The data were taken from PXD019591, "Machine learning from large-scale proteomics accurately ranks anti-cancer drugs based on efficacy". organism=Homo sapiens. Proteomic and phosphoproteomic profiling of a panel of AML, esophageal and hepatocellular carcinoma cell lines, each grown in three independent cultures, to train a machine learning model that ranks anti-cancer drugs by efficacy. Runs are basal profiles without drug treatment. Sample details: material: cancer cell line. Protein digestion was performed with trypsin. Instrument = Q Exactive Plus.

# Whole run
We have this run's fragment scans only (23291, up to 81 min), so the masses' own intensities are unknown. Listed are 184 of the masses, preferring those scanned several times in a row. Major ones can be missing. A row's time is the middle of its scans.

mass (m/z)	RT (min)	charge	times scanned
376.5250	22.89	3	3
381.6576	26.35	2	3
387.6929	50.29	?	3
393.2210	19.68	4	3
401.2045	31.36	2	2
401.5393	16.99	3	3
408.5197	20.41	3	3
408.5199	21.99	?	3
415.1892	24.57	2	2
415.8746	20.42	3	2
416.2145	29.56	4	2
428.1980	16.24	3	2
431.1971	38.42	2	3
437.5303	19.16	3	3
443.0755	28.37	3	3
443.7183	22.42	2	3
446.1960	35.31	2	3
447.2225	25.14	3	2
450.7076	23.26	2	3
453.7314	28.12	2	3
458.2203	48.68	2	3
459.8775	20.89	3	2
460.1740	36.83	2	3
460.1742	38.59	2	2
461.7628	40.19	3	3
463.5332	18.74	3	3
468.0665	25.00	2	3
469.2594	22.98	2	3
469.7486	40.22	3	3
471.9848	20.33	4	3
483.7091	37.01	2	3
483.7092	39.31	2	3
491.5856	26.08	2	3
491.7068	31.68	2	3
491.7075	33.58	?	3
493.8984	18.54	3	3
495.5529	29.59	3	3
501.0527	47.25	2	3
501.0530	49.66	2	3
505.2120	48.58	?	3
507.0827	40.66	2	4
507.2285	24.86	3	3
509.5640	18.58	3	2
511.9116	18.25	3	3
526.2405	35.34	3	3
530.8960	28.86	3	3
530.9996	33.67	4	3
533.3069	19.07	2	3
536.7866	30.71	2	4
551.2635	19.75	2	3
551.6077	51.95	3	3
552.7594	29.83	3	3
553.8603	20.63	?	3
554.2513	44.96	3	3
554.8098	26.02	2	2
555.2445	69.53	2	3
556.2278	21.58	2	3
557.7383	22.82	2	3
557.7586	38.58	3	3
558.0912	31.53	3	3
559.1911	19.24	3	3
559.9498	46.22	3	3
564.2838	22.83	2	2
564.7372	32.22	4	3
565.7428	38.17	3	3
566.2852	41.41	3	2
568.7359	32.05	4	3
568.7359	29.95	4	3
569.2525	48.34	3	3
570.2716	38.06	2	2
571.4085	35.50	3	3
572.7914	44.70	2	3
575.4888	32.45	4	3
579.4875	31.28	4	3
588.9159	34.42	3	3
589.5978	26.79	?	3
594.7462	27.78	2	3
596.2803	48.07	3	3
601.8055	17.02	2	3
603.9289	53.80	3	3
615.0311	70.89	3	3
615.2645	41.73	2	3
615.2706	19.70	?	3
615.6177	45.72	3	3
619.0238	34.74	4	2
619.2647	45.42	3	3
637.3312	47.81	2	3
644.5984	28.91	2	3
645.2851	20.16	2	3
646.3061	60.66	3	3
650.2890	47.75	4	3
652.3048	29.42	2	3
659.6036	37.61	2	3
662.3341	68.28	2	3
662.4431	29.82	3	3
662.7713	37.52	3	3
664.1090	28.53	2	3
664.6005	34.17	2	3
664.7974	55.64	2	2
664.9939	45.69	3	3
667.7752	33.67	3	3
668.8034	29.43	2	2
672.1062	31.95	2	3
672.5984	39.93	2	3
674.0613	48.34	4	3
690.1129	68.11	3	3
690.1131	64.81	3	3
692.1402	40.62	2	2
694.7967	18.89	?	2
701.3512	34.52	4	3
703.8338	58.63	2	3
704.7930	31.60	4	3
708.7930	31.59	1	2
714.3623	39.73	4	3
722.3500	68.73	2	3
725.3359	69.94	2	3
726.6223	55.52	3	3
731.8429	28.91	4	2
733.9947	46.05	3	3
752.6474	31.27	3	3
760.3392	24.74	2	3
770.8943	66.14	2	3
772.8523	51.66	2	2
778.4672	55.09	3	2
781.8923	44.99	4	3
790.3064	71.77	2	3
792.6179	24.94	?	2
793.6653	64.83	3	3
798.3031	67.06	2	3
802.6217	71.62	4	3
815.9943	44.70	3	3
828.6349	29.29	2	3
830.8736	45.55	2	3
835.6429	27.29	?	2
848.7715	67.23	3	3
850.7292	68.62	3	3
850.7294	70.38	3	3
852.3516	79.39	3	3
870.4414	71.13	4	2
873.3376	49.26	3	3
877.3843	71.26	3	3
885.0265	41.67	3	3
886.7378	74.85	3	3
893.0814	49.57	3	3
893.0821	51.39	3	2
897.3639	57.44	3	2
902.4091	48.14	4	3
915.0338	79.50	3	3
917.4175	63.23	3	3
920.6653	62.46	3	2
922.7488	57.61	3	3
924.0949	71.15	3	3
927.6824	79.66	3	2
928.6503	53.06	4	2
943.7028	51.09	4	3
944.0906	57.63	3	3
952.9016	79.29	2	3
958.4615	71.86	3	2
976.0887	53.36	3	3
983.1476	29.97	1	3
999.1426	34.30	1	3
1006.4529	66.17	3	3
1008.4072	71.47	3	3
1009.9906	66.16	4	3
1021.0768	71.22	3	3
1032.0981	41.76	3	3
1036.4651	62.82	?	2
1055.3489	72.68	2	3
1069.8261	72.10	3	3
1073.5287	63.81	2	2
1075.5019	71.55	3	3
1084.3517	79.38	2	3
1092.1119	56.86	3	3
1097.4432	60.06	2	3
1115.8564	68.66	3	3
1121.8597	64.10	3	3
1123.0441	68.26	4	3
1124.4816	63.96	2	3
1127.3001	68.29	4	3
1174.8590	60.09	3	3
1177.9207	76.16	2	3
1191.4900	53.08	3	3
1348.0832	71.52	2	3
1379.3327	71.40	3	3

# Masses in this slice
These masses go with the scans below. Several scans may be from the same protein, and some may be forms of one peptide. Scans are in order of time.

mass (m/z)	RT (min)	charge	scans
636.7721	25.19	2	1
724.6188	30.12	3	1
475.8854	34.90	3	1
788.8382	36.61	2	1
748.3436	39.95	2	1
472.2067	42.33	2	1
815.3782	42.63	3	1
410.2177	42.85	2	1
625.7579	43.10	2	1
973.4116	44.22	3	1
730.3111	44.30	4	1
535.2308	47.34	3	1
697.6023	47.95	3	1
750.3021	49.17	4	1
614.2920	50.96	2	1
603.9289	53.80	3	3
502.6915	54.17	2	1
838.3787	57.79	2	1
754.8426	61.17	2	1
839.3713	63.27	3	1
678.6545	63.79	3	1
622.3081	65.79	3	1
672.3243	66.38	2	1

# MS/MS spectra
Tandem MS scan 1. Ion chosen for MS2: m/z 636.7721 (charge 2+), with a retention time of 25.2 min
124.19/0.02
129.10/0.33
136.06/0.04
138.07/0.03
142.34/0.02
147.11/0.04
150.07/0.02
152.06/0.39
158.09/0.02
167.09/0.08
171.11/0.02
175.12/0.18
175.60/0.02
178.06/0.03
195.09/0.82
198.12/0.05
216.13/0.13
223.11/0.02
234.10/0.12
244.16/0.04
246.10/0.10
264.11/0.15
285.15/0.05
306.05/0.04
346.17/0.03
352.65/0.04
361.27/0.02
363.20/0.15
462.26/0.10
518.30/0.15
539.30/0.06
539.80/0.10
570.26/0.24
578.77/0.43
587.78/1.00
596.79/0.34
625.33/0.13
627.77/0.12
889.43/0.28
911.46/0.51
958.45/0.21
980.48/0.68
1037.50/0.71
Match: HGS[+79.9663]GTQYVSTR (0.95)
Protein: Protein ARK2N (ARK2N, Q96B23)
Ion assignments:
ion	m/z
parent-H3PO4²⁺	587.78
b2	195.09
y10-H3PO4	1037.50
y9-H3PO4	980.48
y8	911.46
y1	175.12
y3	363.20
b3-H3PO4	264.11
y5	625.33
parent-H2O²⁺	627.77
y4	462.26
a2	167.09
y3-NH3	346.17
y1-NH3	158.09

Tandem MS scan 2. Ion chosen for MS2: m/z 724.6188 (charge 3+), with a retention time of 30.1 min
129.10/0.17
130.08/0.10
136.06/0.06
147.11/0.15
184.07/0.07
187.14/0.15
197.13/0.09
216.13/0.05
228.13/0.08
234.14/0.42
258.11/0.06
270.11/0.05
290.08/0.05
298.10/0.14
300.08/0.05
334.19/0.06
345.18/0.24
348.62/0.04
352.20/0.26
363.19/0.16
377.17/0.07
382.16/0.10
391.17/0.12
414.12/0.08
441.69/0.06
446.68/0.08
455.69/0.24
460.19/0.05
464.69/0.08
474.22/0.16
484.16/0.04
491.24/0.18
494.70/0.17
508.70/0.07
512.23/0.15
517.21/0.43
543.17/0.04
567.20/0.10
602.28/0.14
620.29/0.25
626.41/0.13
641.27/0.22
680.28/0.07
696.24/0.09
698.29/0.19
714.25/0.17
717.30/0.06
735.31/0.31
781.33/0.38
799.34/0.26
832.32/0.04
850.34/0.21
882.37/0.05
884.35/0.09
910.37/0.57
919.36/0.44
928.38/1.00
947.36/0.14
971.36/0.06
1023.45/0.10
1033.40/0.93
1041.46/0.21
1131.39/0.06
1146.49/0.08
Match: TLHC[+57.0215]EGTEINS[+79.9663]DDEQESK (0.99)
Protein: Condensin complex subunit 3 (NCAPG, Q9BPX3)
Ion assignments:
ion	m/z
b8	928.38
y9-H3PO4	1033.40
b8-H2O	910.37
y8-H3PO4	919.36
y9-H3PO4²⁺	517.21
y2	234.14
b7-H2O	781.33
y6	735.31
b3	352.20
b7	799.34
y5	620.29
b8-H2O²⁺	455.69
y3-H2O	345.18
b5	641.27
b9	1041.46
y7	850.34
b6	698.29
y4	491.24
y1-H2O	129.10
y3	363.19
y4-NH3	474.22
y1	147.11
a2	187.14
b4	512.23
internal HC[+57.0215]	298.10
y5-H2O	602.28
b7-H2O²⁺	391.17
b9-H2O	1023.45
y1-NH3	130.08
b2-H2O	197.13
b8²⁺	464.69
y10-H3PO4	1146.49
internal IN	228.13
b6-H2O	680.28
internal EQ	258.11
y6-H2O	717.30
b3-H2O	334.19
y9	1131.39
y8-H3PO4²⁺	460.19
y2-H2O	216.13
internal C[+57.0215]E	290.08
y7-H2O	832.32
internal HC[+57.0215]EG	484.16

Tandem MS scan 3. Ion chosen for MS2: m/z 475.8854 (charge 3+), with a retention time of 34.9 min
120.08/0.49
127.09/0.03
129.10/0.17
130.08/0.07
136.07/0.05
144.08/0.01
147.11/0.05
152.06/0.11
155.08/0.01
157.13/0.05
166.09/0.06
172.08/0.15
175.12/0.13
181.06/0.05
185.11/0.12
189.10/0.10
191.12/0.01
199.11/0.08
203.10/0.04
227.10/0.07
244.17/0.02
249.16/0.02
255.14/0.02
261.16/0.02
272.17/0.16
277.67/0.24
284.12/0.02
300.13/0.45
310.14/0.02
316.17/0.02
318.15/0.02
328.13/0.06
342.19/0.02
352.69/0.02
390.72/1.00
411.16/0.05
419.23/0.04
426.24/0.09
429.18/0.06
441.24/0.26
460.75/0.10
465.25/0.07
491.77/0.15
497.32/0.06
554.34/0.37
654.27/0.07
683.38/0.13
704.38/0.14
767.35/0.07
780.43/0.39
Match: ES[+79.9663]FTTPEGPKPR (0.99)
Protein: Histone RNA hairpin-binding protein (SLBP, Q14493)
Ion assignments:
ion	m/z
y7²⁺	390.72
imm F	120.08
y7	780.43
y5	554.34
y8²⁺	441.24
y5²⁺	277.67
y2	272.17
y9²⁺	491.77
y6	683.38
internal TP	199.11
internal PE	227.10
y4	497.32
internal TT	203.10
internal GP-CO	127.09
y6²⁺	342.19
y2-NH3	255.14
y4²⁺	249.16
internal PEG	284.12
internal GP	155.08

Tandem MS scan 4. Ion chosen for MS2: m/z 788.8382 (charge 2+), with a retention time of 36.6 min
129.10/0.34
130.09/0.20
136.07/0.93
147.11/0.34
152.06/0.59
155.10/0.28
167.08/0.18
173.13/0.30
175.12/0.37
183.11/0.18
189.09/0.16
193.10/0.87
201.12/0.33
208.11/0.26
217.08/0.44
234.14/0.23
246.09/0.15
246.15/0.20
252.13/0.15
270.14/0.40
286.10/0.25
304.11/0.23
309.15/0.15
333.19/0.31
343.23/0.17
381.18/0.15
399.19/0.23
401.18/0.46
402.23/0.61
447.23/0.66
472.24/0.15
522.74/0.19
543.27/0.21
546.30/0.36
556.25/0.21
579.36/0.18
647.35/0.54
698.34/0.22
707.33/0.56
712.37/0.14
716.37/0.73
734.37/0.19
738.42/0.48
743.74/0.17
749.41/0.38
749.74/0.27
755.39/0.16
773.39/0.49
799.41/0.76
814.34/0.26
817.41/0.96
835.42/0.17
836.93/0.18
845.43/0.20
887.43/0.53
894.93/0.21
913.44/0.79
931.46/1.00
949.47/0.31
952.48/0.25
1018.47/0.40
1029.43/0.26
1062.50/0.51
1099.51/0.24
Match: LSSEMNTS[+79.9663]TVNSAR (0.90); LSSEMNT[+79.9663]STVNSAR (0.05)
The doubt is over which residue is modified.
Protein: Lamin-B1 (LMNB1, P20700)
Ion assignments for the leading candidate:
ion	m/z
y9-H3PO4	931.46
y8-H3PO4	817.41
y7-H3PO4	716.37
y4	447.23
y6	647.35
y10-H3PO4	1062.50
b3-H2O	270.14
y1	175.12
y5	546.30
b2	201.12
y3	333.19
a2	173.13
y9	1029.43
y7	814.34
internal SSE-H2O	286.10
internal SSE	304.11
b4-H2O	399.19
y2	246.15
b2-H2O	183.11

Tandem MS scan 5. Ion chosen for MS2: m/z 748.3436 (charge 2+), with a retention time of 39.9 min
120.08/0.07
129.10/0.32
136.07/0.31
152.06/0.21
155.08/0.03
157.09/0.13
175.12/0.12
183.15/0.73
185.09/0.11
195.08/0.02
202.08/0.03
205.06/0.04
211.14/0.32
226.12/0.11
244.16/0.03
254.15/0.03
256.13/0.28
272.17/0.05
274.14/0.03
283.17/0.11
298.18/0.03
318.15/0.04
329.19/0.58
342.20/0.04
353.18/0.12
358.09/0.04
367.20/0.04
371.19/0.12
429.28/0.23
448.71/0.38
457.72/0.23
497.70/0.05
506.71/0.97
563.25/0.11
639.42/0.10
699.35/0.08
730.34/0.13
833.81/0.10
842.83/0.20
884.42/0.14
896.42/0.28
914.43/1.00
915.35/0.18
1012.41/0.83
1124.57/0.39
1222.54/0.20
Match: SSVPLPSGSTSS[+79.9663]PGR (0.65); SSVPLPSGSTS[+79.9663]SPGR (0.10); SSVPLPSGS[+79.9663]TSSPGR (0.10); SSVPLPSGST[+79.9663]SSPGR (0.05)
The doubt is over which residue is modified.
Protein: Sorting nexin-17 (SNX17, Q15036)
Ion assignments for the leading candidate:
ion	m/z
y10-H3PO4	914.43
y10²⁺	506.71
y10	1012.41
internal PL-CO	183.15
y3	329.19
y12-H3PO4	1124.57
internal PL	211.14
b3-H2O	256.13
y10-H3PO4²⁺	457.72
y12	1222.54
y9	915.35
y8-H3PO4	730.34
y1	175.12
b4	371.19
b4-H2O	353.18
internal PS	185.09
y11²⁺	563.25
parent-H3PO4²⁺	699.35
y10-H2O²⁺	497.70
b3	274.14
internal LPS	298.18
internal PG	155.08

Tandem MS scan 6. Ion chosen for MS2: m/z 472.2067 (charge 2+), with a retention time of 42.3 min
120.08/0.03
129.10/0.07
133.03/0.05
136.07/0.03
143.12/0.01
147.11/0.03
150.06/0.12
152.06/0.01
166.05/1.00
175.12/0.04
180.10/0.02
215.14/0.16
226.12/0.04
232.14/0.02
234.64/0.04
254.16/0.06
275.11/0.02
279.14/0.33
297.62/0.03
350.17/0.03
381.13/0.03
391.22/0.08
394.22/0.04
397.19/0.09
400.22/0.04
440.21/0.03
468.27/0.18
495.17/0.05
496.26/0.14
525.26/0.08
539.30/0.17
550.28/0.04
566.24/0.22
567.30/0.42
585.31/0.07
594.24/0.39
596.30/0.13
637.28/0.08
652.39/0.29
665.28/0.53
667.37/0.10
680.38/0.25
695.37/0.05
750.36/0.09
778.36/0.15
Match: RGS[+79.9663]NVALM[+15.9949] (0.99)
Protein: Tyrosine-protein phosphatase non-receptor type 7 (PTPN7, P35236)
Ion assignments:
ion	m/z
y1	166.05
b6	665.28
b6-H3PO4	567.30
b5	594.24
y2	279.14
b7-H3PO4	680.38
a5	566.24
y2-CH4SO	215.14
b7	778.36
b5-H3PO4	496.26
a7	750.36
b4-H3PO4	397.19
a6	637.28
b4	495.17
parent-CH4SO²⁺	440.21
y3	350.17
b5²⁺	297.62
b3	381.13

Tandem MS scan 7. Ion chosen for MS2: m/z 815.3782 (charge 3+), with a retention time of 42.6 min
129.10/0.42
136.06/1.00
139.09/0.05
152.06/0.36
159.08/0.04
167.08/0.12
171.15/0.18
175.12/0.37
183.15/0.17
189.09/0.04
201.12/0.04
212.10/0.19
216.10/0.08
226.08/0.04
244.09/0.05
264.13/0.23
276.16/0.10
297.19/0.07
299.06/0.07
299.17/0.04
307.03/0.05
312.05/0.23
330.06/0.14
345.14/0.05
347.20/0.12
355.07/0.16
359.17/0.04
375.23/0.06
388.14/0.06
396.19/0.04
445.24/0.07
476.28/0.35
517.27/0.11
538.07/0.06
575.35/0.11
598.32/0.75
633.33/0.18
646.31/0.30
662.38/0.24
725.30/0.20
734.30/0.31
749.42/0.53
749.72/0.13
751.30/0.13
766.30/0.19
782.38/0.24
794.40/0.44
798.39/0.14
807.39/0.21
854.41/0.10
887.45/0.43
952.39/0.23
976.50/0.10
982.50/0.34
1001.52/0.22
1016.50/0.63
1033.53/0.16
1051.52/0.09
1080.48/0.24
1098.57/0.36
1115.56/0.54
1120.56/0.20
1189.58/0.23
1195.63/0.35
Match: RSDS[+79.9663]QQAVKS[+79.9663]PPLLESPDATR at M+2 (0.85); RS[+79.9663]DSQQAVKS[+79.9663]PPLLESPDATR at M+2 (0.05)
The doubt is over which residue is modified.
Protein: Sorting nexin-17 (SNX17, Q15036)
Ion assignments for the leading candidate:
ion	m/z
y11²⁺	598.32
y1	175.12
y10	1098.57
y11	1195.63
b9-H3PO4	982.50
y6	646.31
b9	1080.48
b8	952.39
y9	1001.52
y3	347.20
y2	276.16
b8-H3PO4	854.41
internal QAV	299.17
b3	359.17

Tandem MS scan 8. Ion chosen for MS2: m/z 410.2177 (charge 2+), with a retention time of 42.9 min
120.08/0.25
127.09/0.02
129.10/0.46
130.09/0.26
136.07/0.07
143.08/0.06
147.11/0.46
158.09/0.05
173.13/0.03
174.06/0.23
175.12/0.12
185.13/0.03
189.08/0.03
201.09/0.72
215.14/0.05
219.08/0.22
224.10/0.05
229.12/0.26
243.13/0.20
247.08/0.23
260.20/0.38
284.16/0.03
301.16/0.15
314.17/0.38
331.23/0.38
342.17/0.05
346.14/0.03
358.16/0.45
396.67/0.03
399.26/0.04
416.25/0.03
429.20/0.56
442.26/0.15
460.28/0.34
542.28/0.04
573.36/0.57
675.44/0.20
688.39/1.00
Match: MDIEALK (0.99)
Protein: Large ribosomal subunit protein uL1 (RPL10A, P62906)
Ion assignments:
ion	m/z
y6	688.39
y5	573.36
internal DIEA	429.20
y1-H2O	129.10
y1	147.11
internal DIE	358.16
y3	331.23
internal IEA	314.17
y2	260.20
y4	460.28
internal DI	229.12
y1-NH3	130.09
b2	247.08
a2	219.08
internal IE	243.13
y4-H2O	442.26
internal IE-CO	215.14
internal AL	185.13

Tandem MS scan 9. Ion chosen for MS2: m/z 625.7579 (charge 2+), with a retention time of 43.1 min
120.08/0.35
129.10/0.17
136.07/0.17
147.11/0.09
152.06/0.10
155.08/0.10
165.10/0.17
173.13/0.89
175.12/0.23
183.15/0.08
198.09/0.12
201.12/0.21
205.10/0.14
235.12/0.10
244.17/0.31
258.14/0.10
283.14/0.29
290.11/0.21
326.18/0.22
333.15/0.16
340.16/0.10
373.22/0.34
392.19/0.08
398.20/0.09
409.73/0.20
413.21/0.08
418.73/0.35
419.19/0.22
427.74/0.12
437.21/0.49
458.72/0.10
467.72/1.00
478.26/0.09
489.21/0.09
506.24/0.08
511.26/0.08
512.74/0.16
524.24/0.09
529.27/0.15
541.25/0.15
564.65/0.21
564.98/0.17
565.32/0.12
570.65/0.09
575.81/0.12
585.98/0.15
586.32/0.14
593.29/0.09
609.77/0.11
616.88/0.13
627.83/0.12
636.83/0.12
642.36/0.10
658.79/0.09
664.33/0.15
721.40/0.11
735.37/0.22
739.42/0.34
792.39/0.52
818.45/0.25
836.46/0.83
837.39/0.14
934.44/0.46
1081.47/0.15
Match: AGS[+79.9663]YGAADSFPK (0.99)
Protein: Ras-related GTP-binding protein C (RRAGC, Q9HB90)
Ion assignments:
ion	m/z
y8	792.39
imm F	120.08
y3-H2O	373.22
y2	244.17
y7	735.37
y1-H2O	129.10
imm Y	136.07
y10-H3PO4²⁺	512.74
y11-H3PO4²⁺	541.25
y6	664.33
b3-H3PO4	198.09
b6-H3PO4	489.21
y5	593.29
y4	478.26
y1	147.11

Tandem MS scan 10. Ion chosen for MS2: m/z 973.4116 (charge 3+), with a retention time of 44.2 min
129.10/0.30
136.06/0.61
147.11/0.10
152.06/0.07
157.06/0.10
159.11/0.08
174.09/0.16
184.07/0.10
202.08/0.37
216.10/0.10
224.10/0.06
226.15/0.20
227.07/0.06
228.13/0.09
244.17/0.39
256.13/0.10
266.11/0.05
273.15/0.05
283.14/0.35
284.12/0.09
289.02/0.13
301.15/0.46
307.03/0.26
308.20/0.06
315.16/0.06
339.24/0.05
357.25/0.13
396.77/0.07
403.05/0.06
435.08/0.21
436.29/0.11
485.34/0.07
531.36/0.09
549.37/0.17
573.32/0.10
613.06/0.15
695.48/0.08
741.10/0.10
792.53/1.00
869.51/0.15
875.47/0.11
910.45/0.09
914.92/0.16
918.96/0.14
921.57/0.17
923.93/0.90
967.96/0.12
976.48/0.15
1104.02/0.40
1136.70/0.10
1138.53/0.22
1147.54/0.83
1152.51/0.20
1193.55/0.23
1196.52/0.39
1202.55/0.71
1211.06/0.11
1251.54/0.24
Match: NSVQS[+79.9663]GESDS[+79.9663]DEEEESKEPPIKLPK (0.55); NSVQSGES[+79.9663]DS[+79.9663]DEEEESKEPPIKLPK (0.30); NSVQS[+79.9663]GESDSDEEEES[+79.9663]KEPPIKLPK (0.05)
The doubt is over which residue is modified.
Protein: E3 ubiquitin-protein ligase MYCBP2 (MYCBP2, O75592)
Ion assignments for the leading candidate:
ion	m/z
y7	792.53
b3	301.15
y21-H3PO4²⁺	1196.52
y2	244.17
b2	202.08
b3-H2O	283.14
y1-H2O	129.10
y2-H2O	226.15
internal PPIKL	549.37
y8	921.57
a2	174.09
y17-H3PO4²⁺	976.48
y16-H3PO4²⁺	918.96
y3	357.25
y16²⁺	967.96
internal PPIK	436.29
y1	147.11
y10	1136.70
b2-H2O	184.07
y6	695.48
y4	485.34
y7²⁺	396.77
internal SVQ	315.16
internal PPI	308.20
a3	273.15
y3-H2O	339.24

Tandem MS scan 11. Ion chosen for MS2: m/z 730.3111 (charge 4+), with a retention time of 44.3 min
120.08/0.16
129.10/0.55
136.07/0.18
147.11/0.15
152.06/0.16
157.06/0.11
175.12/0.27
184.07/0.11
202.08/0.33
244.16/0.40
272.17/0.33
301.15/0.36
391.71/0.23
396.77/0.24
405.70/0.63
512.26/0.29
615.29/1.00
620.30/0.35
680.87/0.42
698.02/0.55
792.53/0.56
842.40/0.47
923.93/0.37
Match: NSVQSGES[+79.9663]DSDEEEES[+79.9663]KEPPIKLPK (0.10); NSVQSGESDS[+79.9663]DEEEES[+79.9663]KEPPIKLPK (0.10); NSVQS[+79.9663]GESDSDEEEES[+79.9663]KEPPIKLPK (0.10); NSVQSGES[+79.9663]DS[+79.9663]DEEEESKEPPIKLPK (0.10)
The doubt is over which residue is modified.
Protein: E3 ubiquitin-protein ligase MYCBP2 (MYCBP2, O75592), if the peptide is right
Ion assignments for the leading candidate:
ion	m/z
y7	792.53
y1-H2O	129.10
y2	244.16
b3	301.15
b2	202.08
y7²⁺	396.77
y1	147.11
b2-H2O	184.07

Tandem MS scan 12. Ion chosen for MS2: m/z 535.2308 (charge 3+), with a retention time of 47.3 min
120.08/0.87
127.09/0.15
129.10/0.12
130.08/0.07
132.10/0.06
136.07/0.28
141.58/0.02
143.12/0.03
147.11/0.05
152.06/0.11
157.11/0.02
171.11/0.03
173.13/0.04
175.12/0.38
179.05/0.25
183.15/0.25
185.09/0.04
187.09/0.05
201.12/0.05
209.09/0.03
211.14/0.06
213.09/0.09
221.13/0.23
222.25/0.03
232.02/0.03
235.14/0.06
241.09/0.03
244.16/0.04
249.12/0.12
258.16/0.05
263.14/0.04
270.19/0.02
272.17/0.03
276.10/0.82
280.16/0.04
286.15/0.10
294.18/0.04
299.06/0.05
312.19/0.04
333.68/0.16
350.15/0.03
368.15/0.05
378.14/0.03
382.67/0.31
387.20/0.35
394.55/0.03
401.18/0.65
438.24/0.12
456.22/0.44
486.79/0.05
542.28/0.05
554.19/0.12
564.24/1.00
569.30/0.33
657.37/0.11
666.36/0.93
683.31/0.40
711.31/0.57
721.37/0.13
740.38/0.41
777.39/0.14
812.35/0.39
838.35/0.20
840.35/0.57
Match: REDYFEPIS[+79.9663]PDR (0.99)
Protein: Protein virilizer homolog (VIRMA, Q69YN4)
Ion assignments:
ion	m/z
b4	564.24
y6-H3PO4	666.36
imm F	120.08
b3	401.18
b5	711.31
b6	840.35
y4-H3PO4	456.22
a5	683.31
a6	812.35
y1	175.12
y3	387.20
y5-H3PO4	569.30
y6²⁺	382.67
imm Y	136.07
internal PI-CO	183.15
y6-H3PO4²⁺	333.68
y4	554.19
b2	286.15
internal PD	213.09
internal PI	211.14
internal PD-CO	185.09
internal PIS[+79.9663]	378.14
y1-H2O	157.11

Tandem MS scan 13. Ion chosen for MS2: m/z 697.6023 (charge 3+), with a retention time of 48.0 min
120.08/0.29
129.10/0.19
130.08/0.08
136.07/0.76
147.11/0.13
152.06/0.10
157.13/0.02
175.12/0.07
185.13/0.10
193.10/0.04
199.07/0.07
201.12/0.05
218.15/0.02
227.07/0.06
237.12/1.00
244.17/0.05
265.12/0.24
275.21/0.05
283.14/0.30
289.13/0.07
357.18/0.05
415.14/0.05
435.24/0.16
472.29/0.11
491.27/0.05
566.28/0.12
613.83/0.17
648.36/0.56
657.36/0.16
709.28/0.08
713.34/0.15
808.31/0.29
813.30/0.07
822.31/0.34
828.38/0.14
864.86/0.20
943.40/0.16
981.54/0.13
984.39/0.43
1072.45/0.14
Match: TYIS[+79.9663]ETDEEDDFMC[+57.0215]KK (0.98)
Protein: Replication factor C subunit 1 (RFC1, P35251)
Ion assignments:
ion	m/z
a2	237.12
imm Y	136.07
y13-H3PO4²⁺	808.31
imm F	120.08
b2	265.12
y14-H3PO4²⁺	864.86
y1-H2O	129.10
y7	943.40
y3	435.24
y5	713.34
y8	1072.45
y6	828.38
y1	147.11
y4	566.28
y11²⁺	709.28
y1-NH3	130.08
internal C[+57.0215]K	289.13
y2	275.21
y5²⁺	357.18

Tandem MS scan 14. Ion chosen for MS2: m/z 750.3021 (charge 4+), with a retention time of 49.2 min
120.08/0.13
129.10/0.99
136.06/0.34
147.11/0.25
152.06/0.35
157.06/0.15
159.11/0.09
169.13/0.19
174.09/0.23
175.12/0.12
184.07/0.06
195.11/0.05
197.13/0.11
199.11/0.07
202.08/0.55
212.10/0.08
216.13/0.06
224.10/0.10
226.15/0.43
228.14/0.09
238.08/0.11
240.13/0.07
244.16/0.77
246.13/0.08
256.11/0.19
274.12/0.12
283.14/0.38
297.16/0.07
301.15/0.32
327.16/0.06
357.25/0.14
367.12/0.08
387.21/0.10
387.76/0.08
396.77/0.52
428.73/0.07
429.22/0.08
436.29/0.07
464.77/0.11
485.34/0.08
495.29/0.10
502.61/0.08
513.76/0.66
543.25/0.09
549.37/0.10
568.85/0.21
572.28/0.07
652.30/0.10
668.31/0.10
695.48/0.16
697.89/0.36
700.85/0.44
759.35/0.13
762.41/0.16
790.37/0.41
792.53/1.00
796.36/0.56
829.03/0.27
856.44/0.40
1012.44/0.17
Match: NSVQS[+79.9663]GES[+79.9663]DS[+79.9663]DEEEESKEPPIKLPK (0.80)
Protein: E3 ubiquitin-protein ligase MYCBP2 (MYCBP2, O75592), if the peptide is right
Ion assignments:
ion	m/z
y7	792.53
y1-H2O	129.10
y2	244.16
b2	202.08
y7²⁺	396.77
b3-H2O	283.14
y12²⁺	697.89
b3	301.15
y1	147.11
a2	174.09
y10²⁺	568.85
y13²⁺	762.41
y6	695.48
y3	357.25
internal PPIKL	549.37
y4	485.34
b2-H2O	184.07

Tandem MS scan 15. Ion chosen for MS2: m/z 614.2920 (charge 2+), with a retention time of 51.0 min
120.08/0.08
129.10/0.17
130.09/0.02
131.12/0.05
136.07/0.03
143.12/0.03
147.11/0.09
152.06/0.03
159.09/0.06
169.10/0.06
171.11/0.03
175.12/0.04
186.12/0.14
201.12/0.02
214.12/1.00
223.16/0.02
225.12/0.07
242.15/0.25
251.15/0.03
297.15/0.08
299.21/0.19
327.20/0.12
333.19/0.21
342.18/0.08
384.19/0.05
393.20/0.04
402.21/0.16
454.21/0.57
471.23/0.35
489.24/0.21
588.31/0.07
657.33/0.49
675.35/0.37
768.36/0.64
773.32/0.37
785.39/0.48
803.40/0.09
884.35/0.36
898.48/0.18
Match: GGVIQSVSS[+79.9663]WK (0.80); GGVIQSVS[+79.9663]SWK (0.20)
The doubt is over which residue is modified.
Protein: Protein ARK2N (ARK2N, Q96B23)
Ion assignments for the leading candidate:
ion	m/z
b3	214.12
y6	773.32
y6-H3PO4	675.35
y7-NH3	884.35
internal IQ	242.15
y4-H3PO4	489.24
y2	333.19
a4	299.21
y1-H2O	129.10
y3-H3PO4	402.21
a3	186.12
b4	327.20
y7-H3PO4	803.40
y1	147.11
y5-H3PO4	588.31
imm W	159.09
y1-NH3	130.09

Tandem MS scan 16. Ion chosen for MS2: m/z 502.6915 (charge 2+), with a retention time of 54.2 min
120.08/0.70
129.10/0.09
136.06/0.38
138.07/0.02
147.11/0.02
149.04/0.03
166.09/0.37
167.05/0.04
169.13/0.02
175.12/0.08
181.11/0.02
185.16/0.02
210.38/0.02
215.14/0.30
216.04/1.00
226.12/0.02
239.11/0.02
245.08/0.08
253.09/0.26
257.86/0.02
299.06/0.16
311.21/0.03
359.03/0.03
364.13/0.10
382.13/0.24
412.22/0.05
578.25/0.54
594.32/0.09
Match: HDELT[+79.9663]YF (0.90); HDELTY[+79.9663]F (0.05)
The doubt is over which residue is modified.
Protein: Cystatin-B (CSTB, P04080)
Ion assignments for the leading candidate:
ion	m/z
imm F	120.08
b5-H3PO4	578.25
y1	166.09
b2	253.09
b3	382.13
b3-H2O	364.13
internal DE	245.08
b4-H2O²⁺	239.11

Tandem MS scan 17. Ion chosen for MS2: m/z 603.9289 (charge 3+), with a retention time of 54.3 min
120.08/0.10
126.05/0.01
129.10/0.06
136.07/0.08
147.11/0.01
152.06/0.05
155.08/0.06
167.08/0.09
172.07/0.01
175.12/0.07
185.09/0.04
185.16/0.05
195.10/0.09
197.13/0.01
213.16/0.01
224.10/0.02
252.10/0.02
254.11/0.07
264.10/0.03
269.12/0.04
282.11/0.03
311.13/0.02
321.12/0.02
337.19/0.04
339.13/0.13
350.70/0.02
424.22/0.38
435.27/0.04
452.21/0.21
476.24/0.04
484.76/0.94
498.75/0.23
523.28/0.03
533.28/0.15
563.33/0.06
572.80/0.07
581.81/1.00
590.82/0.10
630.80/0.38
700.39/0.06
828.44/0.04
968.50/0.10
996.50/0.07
Match: DS[+79.9663]PGIPPS[+79.9663]AGAHQLFR (0.99)
Protein: Ribosomal protein S6 kinase alpha-1 (RPS6KA1, Q15418)
Ion assignments:
ion	m/z
y11-H3PO4²⁺	581.81
y9-H3PO4²⁺	484.76
y11²⁺	630.80
b5-H3PO4	452.21
y10-H3PO4²⁺	533.28
b4-H3PO4	339.13
y9-H3PO4	968.50
imm F	120.08
y1	175.12
y5	700.39
internal PG	155.08
y4	563.33
y7	828.44
y3	435.27
b3-H3PO4	282.11
y5²⁺	350.70

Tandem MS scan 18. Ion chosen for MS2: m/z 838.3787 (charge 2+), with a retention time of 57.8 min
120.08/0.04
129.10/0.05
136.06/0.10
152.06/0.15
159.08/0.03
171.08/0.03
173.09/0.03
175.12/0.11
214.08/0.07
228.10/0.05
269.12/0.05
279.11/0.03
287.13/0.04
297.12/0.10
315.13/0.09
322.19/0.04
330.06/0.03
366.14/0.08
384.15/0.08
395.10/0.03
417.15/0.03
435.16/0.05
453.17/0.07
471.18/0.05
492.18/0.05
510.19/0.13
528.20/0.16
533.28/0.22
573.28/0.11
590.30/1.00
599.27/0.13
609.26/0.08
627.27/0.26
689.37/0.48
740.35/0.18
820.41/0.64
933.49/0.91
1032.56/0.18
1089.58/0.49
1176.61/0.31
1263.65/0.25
Match: SS[+79.9663]GTSSGVLMVGPNFR (0.50); S[+79.9663]SGTSSGVLMVGPNFR (0.35); SSGT[+79.9663]SSGVLMVGPNFR (0.10)
The doubt is over which residue is modified.
Protein: Casein kinase I isoform gamma-2 (CSNK1G2, P78368)
Ion assignments for the leading candidate:
ion	m/z
y5	590.30
y8	933.49
y7	820.41
y10	1089.58
y6	689.37
y11	1176.61
y12	1263.65
y4	533.28
y9	1032.56
y1	175.12
y5-NH3	573.28
b4-H3PO4	315.13
b3-H3PO4	214.08
internal GPN	269.12
y2	322.19
imm F	120.08
b4-H2O	395.10

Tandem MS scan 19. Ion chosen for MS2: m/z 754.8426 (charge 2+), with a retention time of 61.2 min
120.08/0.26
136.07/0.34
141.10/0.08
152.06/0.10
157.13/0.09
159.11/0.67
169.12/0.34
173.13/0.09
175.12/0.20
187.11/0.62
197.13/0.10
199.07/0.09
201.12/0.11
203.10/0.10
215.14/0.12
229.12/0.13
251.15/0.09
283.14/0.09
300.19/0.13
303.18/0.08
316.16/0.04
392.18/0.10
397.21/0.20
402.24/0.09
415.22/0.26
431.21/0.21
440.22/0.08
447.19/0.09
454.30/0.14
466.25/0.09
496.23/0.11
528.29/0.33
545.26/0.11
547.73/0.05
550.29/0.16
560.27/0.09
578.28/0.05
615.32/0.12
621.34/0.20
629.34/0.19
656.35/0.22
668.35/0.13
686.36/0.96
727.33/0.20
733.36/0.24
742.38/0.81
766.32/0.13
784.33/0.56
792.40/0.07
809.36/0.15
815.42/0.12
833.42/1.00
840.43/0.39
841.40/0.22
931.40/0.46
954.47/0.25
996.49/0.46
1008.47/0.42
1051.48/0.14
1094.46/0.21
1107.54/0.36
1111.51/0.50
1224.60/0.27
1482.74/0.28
Match: SVLDYFGTGS[+79.9663]VQR (0.98)
Protein: Replication factor C subunit 1 (RFC1, P35251)
Ion assignments:
ion	m/z
y8-H3PO4	833.42
y7-H3PO4	686.36
a2	159.11
b2	187.11
y7	784.33
y10-H3PO4	1111.51
y8	931.40
y9-H3PO4	996.49
imm Y	136.07
y5-H3PO4	528.29
y11-H3PO4	1224.60
imm F	120.08
b4	415.22
y9	1094.46
y1	175.12
b4-H2O	397.21
y6-H3PO4	629.34
internal LD	229.12
b3	300.19
y7-H2O	766.32
internal LD-CO	201.12
internal LDY	392.18
b5-H2O	560.27
y3	402.24
y2	303.18
b5	578.28
y9²⁺	547.73

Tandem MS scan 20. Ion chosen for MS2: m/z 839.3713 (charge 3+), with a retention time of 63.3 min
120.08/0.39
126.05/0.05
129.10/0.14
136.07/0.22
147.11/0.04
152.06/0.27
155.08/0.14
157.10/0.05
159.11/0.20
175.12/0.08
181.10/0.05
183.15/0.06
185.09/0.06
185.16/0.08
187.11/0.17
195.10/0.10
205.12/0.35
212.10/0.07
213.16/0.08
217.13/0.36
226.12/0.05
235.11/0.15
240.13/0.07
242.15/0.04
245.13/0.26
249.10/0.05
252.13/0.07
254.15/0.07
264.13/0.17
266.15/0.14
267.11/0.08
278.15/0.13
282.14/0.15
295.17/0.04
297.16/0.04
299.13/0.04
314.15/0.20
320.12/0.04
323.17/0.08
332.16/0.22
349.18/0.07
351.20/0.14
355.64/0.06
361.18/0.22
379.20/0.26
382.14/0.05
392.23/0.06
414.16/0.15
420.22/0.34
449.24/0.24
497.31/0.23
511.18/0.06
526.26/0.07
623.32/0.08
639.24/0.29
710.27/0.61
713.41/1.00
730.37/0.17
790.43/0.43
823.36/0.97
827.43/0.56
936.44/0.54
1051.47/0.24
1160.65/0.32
Match: HEDEQALLDQNS[+79.9663]QTPPPSPFSV (0.65); HEDEQALLDQNSQT[+79.9663]PPPSPFSV (0.30)
The doubt is over which residue is modified.
Protein: E3 ubiquitin-protein ligase MYCBP2 (MYCBP2, O75592)
Ion assignments for the leading candidate:
ion	m/z
b7	823.36
b6	710.27
y8	827.43
b8	936.44
imm F	120.08
y2	205.12
b5	639.24
internal PPPS	379.20
b9	1051.47
y4	449.24
internal SPF	332.16
internal SPF-H2O	314.15
y7	730.37
y2-H2O	187.11
internal PPS-H2O	264.13
internal PPS	282.14
b2	267.11
internal PPPSPF	623.32
internal PPSPF	526.26
b6²⁺	355.64
b4	511.18
b3	382.14
b2-H2O	249.10
b5²⁺	320.12

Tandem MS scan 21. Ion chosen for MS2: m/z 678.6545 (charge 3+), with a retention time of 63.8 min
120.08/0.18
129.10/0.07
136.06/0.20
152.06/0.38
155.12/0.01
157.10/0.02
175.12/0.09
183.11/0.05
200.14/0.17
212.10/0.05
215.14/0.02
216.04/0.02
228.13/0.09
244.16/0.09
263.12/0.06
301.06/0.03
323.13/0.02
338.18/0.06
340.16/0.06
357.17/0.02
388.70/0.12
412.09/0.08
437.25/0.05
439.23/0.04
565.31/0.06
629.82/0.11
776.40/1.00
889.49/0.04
Match: NLEGY[+79.9663]VGFANLPNQVYR (0.99)
Protein: Septin-7 (SEPTIN7, Q16181)
Ion assignments:
ion	m/z
y6	776.40
imm F	120.08
a2	200.14
y6²⁺	388.70
b2	228.13
y1	175.12
internal VG-CO	129.10
internal PNQ	340.16
y4	565.31
y2	338.18
y3	437.25
internal PN	212.10
internal NLPN	439.23
y7	889.49
internal GY[+79.9663]	301.06
imm Y(ph)	216.04
b3	357.17
internal VG	157.10

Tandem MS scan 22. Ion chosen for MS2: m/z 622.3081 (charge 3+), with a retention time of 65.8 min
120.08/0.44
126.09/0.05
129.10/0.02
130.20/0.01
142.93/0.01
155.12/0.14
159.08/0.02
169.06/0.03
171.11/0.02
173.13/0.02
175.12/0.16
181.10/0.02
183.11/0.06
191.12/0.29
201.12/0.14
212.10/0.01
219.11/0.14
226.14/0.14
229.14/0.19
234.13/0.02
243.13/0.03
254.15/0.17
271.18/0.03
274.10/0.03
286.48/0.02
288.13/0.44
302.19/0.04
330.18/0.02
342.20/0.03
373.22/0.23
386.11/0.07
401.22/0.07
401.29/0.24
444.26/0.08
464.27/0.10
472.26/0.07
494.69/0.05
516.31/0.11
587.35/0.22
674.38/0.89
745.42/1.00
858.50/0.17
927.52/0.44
Match: not identified

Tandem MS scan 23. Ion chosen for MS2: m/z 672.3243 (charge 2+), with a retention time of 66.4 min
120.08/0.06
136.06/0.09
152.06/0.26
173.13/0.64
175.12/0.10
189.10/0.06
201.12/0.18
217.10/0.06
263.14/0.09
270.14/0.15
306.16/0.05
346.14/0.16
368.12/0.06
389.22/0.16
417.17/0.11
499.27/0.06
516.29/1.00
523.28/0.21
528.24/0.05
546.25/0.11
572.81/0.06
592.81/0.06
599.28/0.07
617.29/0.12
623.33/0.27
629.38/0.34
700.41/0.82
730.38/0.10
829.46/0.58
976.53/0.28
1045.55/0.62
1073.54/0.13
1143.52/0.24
Match: TVS[+79.9663]FEALPIMR (0.99)
Protein: Serine/threonine-protein phosphatase 6 regulatory ankyrin repeat subunit A (ANKRD28, O15084)
Ion assignments:
ion	m/z
y4	516.29
y6	700.41
a2	173.13
y9-H3PO4	1045.55
y7	829.46
y5	629.38
y8	976.53
parent-H3PO4²⁺	623.33
y9	1143.52
y9-H3PO4²⁺	523.28
b2	201.12
b3-H3PO4	270.14
b6-H3PO4	617.29
b5-H3PO4	546.25
b7-H3PO4	730.38
y1	175.12
b3	368.12
imm F	120.08
y4-NH3	499.27
y10-H3PO4²⁺	572.81
y2	306.16

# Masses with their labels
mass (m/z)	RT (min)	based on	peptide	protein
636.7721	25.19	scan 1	HGS[+79.9663]GTQYVSTR	ARK2N
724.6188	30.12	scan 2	TLHC[+57.0215]EGTEINS[+79.9663]DDEQESK	NCAPG
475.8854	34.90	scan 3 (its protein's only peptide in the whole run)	ES[+79.9663]FTTPEGPKPR	SLBP (rests on one peptide)
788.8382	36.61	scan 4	LSSEMNTS[+79.9663]TVNSAR (site uncertain)	LMNB1
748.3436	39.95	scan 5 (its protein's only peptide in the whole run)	SSVPLPSGSTSS[+79.9663]PGR (site uncertain)	SNX17 (rests on one peptide)
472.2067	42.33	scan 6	RGS[+79.9663]NVALM[+15.9949]	PTPN7
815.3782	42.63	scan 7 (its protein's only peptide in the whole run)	RSDS[+79.9663]QQAVKS[+79.9663]PPLLESPDATR at M+2 (site uncertain)	SNX17 (rests on one peptide)
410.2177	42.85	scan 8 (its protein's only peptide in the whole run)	MDIEALK	RPL10A (rests on one peptide)
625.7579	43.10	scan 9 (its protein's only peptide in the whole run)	AGS[+79.9663]YGAADSFPK	RRAGC (rests on one peptide)
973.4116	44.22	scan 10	NSVQS[+79.9663]GESDS[+79.9663]DEEEESKEPPIKLPK (site uncertain)	MYCBP2
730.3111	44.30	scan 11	NSVQSGES[+79.9663]DSDEEEES[+79.9663]KEPPIKLPK (only a guess)	MYCBP2, if the peptide is right
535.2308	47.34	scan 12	REDYFEPIS[+79.9663]PDR	VIRMA
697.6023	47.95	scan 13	TYIS[+79.9663]ETDEEDDFMC[+57.0215]KK	RFC1
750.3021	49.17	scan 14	NSVQS[+79.9663]GES[+79.9663]DS[+79.9663]DEEEESKEPPIKLPK (uncertain)	MYCBP2, if the peptide is right
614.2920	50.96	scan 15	GGVIQSVSS[+79.9663]WK (site uncertain)	ARK2N
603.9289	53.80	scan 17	DS[+79.9663]PGIPPS[+79.9663]AGAHQLFR	RPS6KA1
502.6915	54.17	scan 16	HDELT[+79.9663]YF (site uncertain)	CSTB
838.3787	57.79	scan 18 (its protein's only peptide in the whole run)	SS[+79.9663]GTSSGVLMVGPNFR (site uncertain)	CSNK1G2 (rests on one peptide)
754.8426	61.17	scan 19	SVLDYFGTGS[+79.9663]VQR	RFC1
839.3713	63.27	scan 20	HEDEQALLDQNS[+79.9663]QTPPPSPFSV (site uncertain)	MYCBP2
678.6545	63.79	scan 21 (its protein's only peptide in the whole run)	NLEGY[+79.9663]VGFANLPNQVYR	SEPTIN7 (rests on one peptide)
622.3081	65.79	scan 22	no label	-
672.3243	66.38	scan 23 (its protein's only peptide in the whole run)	TVS[+79.9663]FEALPIMR	ANKRD28 (rests on one peptide)

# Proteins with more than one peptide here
- Scans 1 and 15: 2 peptides of Protein ARK2N (ARK2N, Q96B23). These scans cover residues 348-369 of its 404 residues.
- Scans 5 and 7: 2 peptides of Sorting nexin-17 (SNX17, Q15036). These scans cover residues 325-339 and 406-426 of its 470 residues.
- Scans 10 and 20: 2 peptides of E3 ubiquitin-protein ligase MYCBP2 (MYCBP2, O75592). These scans cover residues 174-198 and 2670-2691 of its 4678 residues. Scans 11 and 14 may belong here too.
- Scans 13 and 19: 2 peptides of Replication factor C subunit 1 (RFC1, P35251). These scans cover residues 105-120 and 164-176 of its 1148 residues.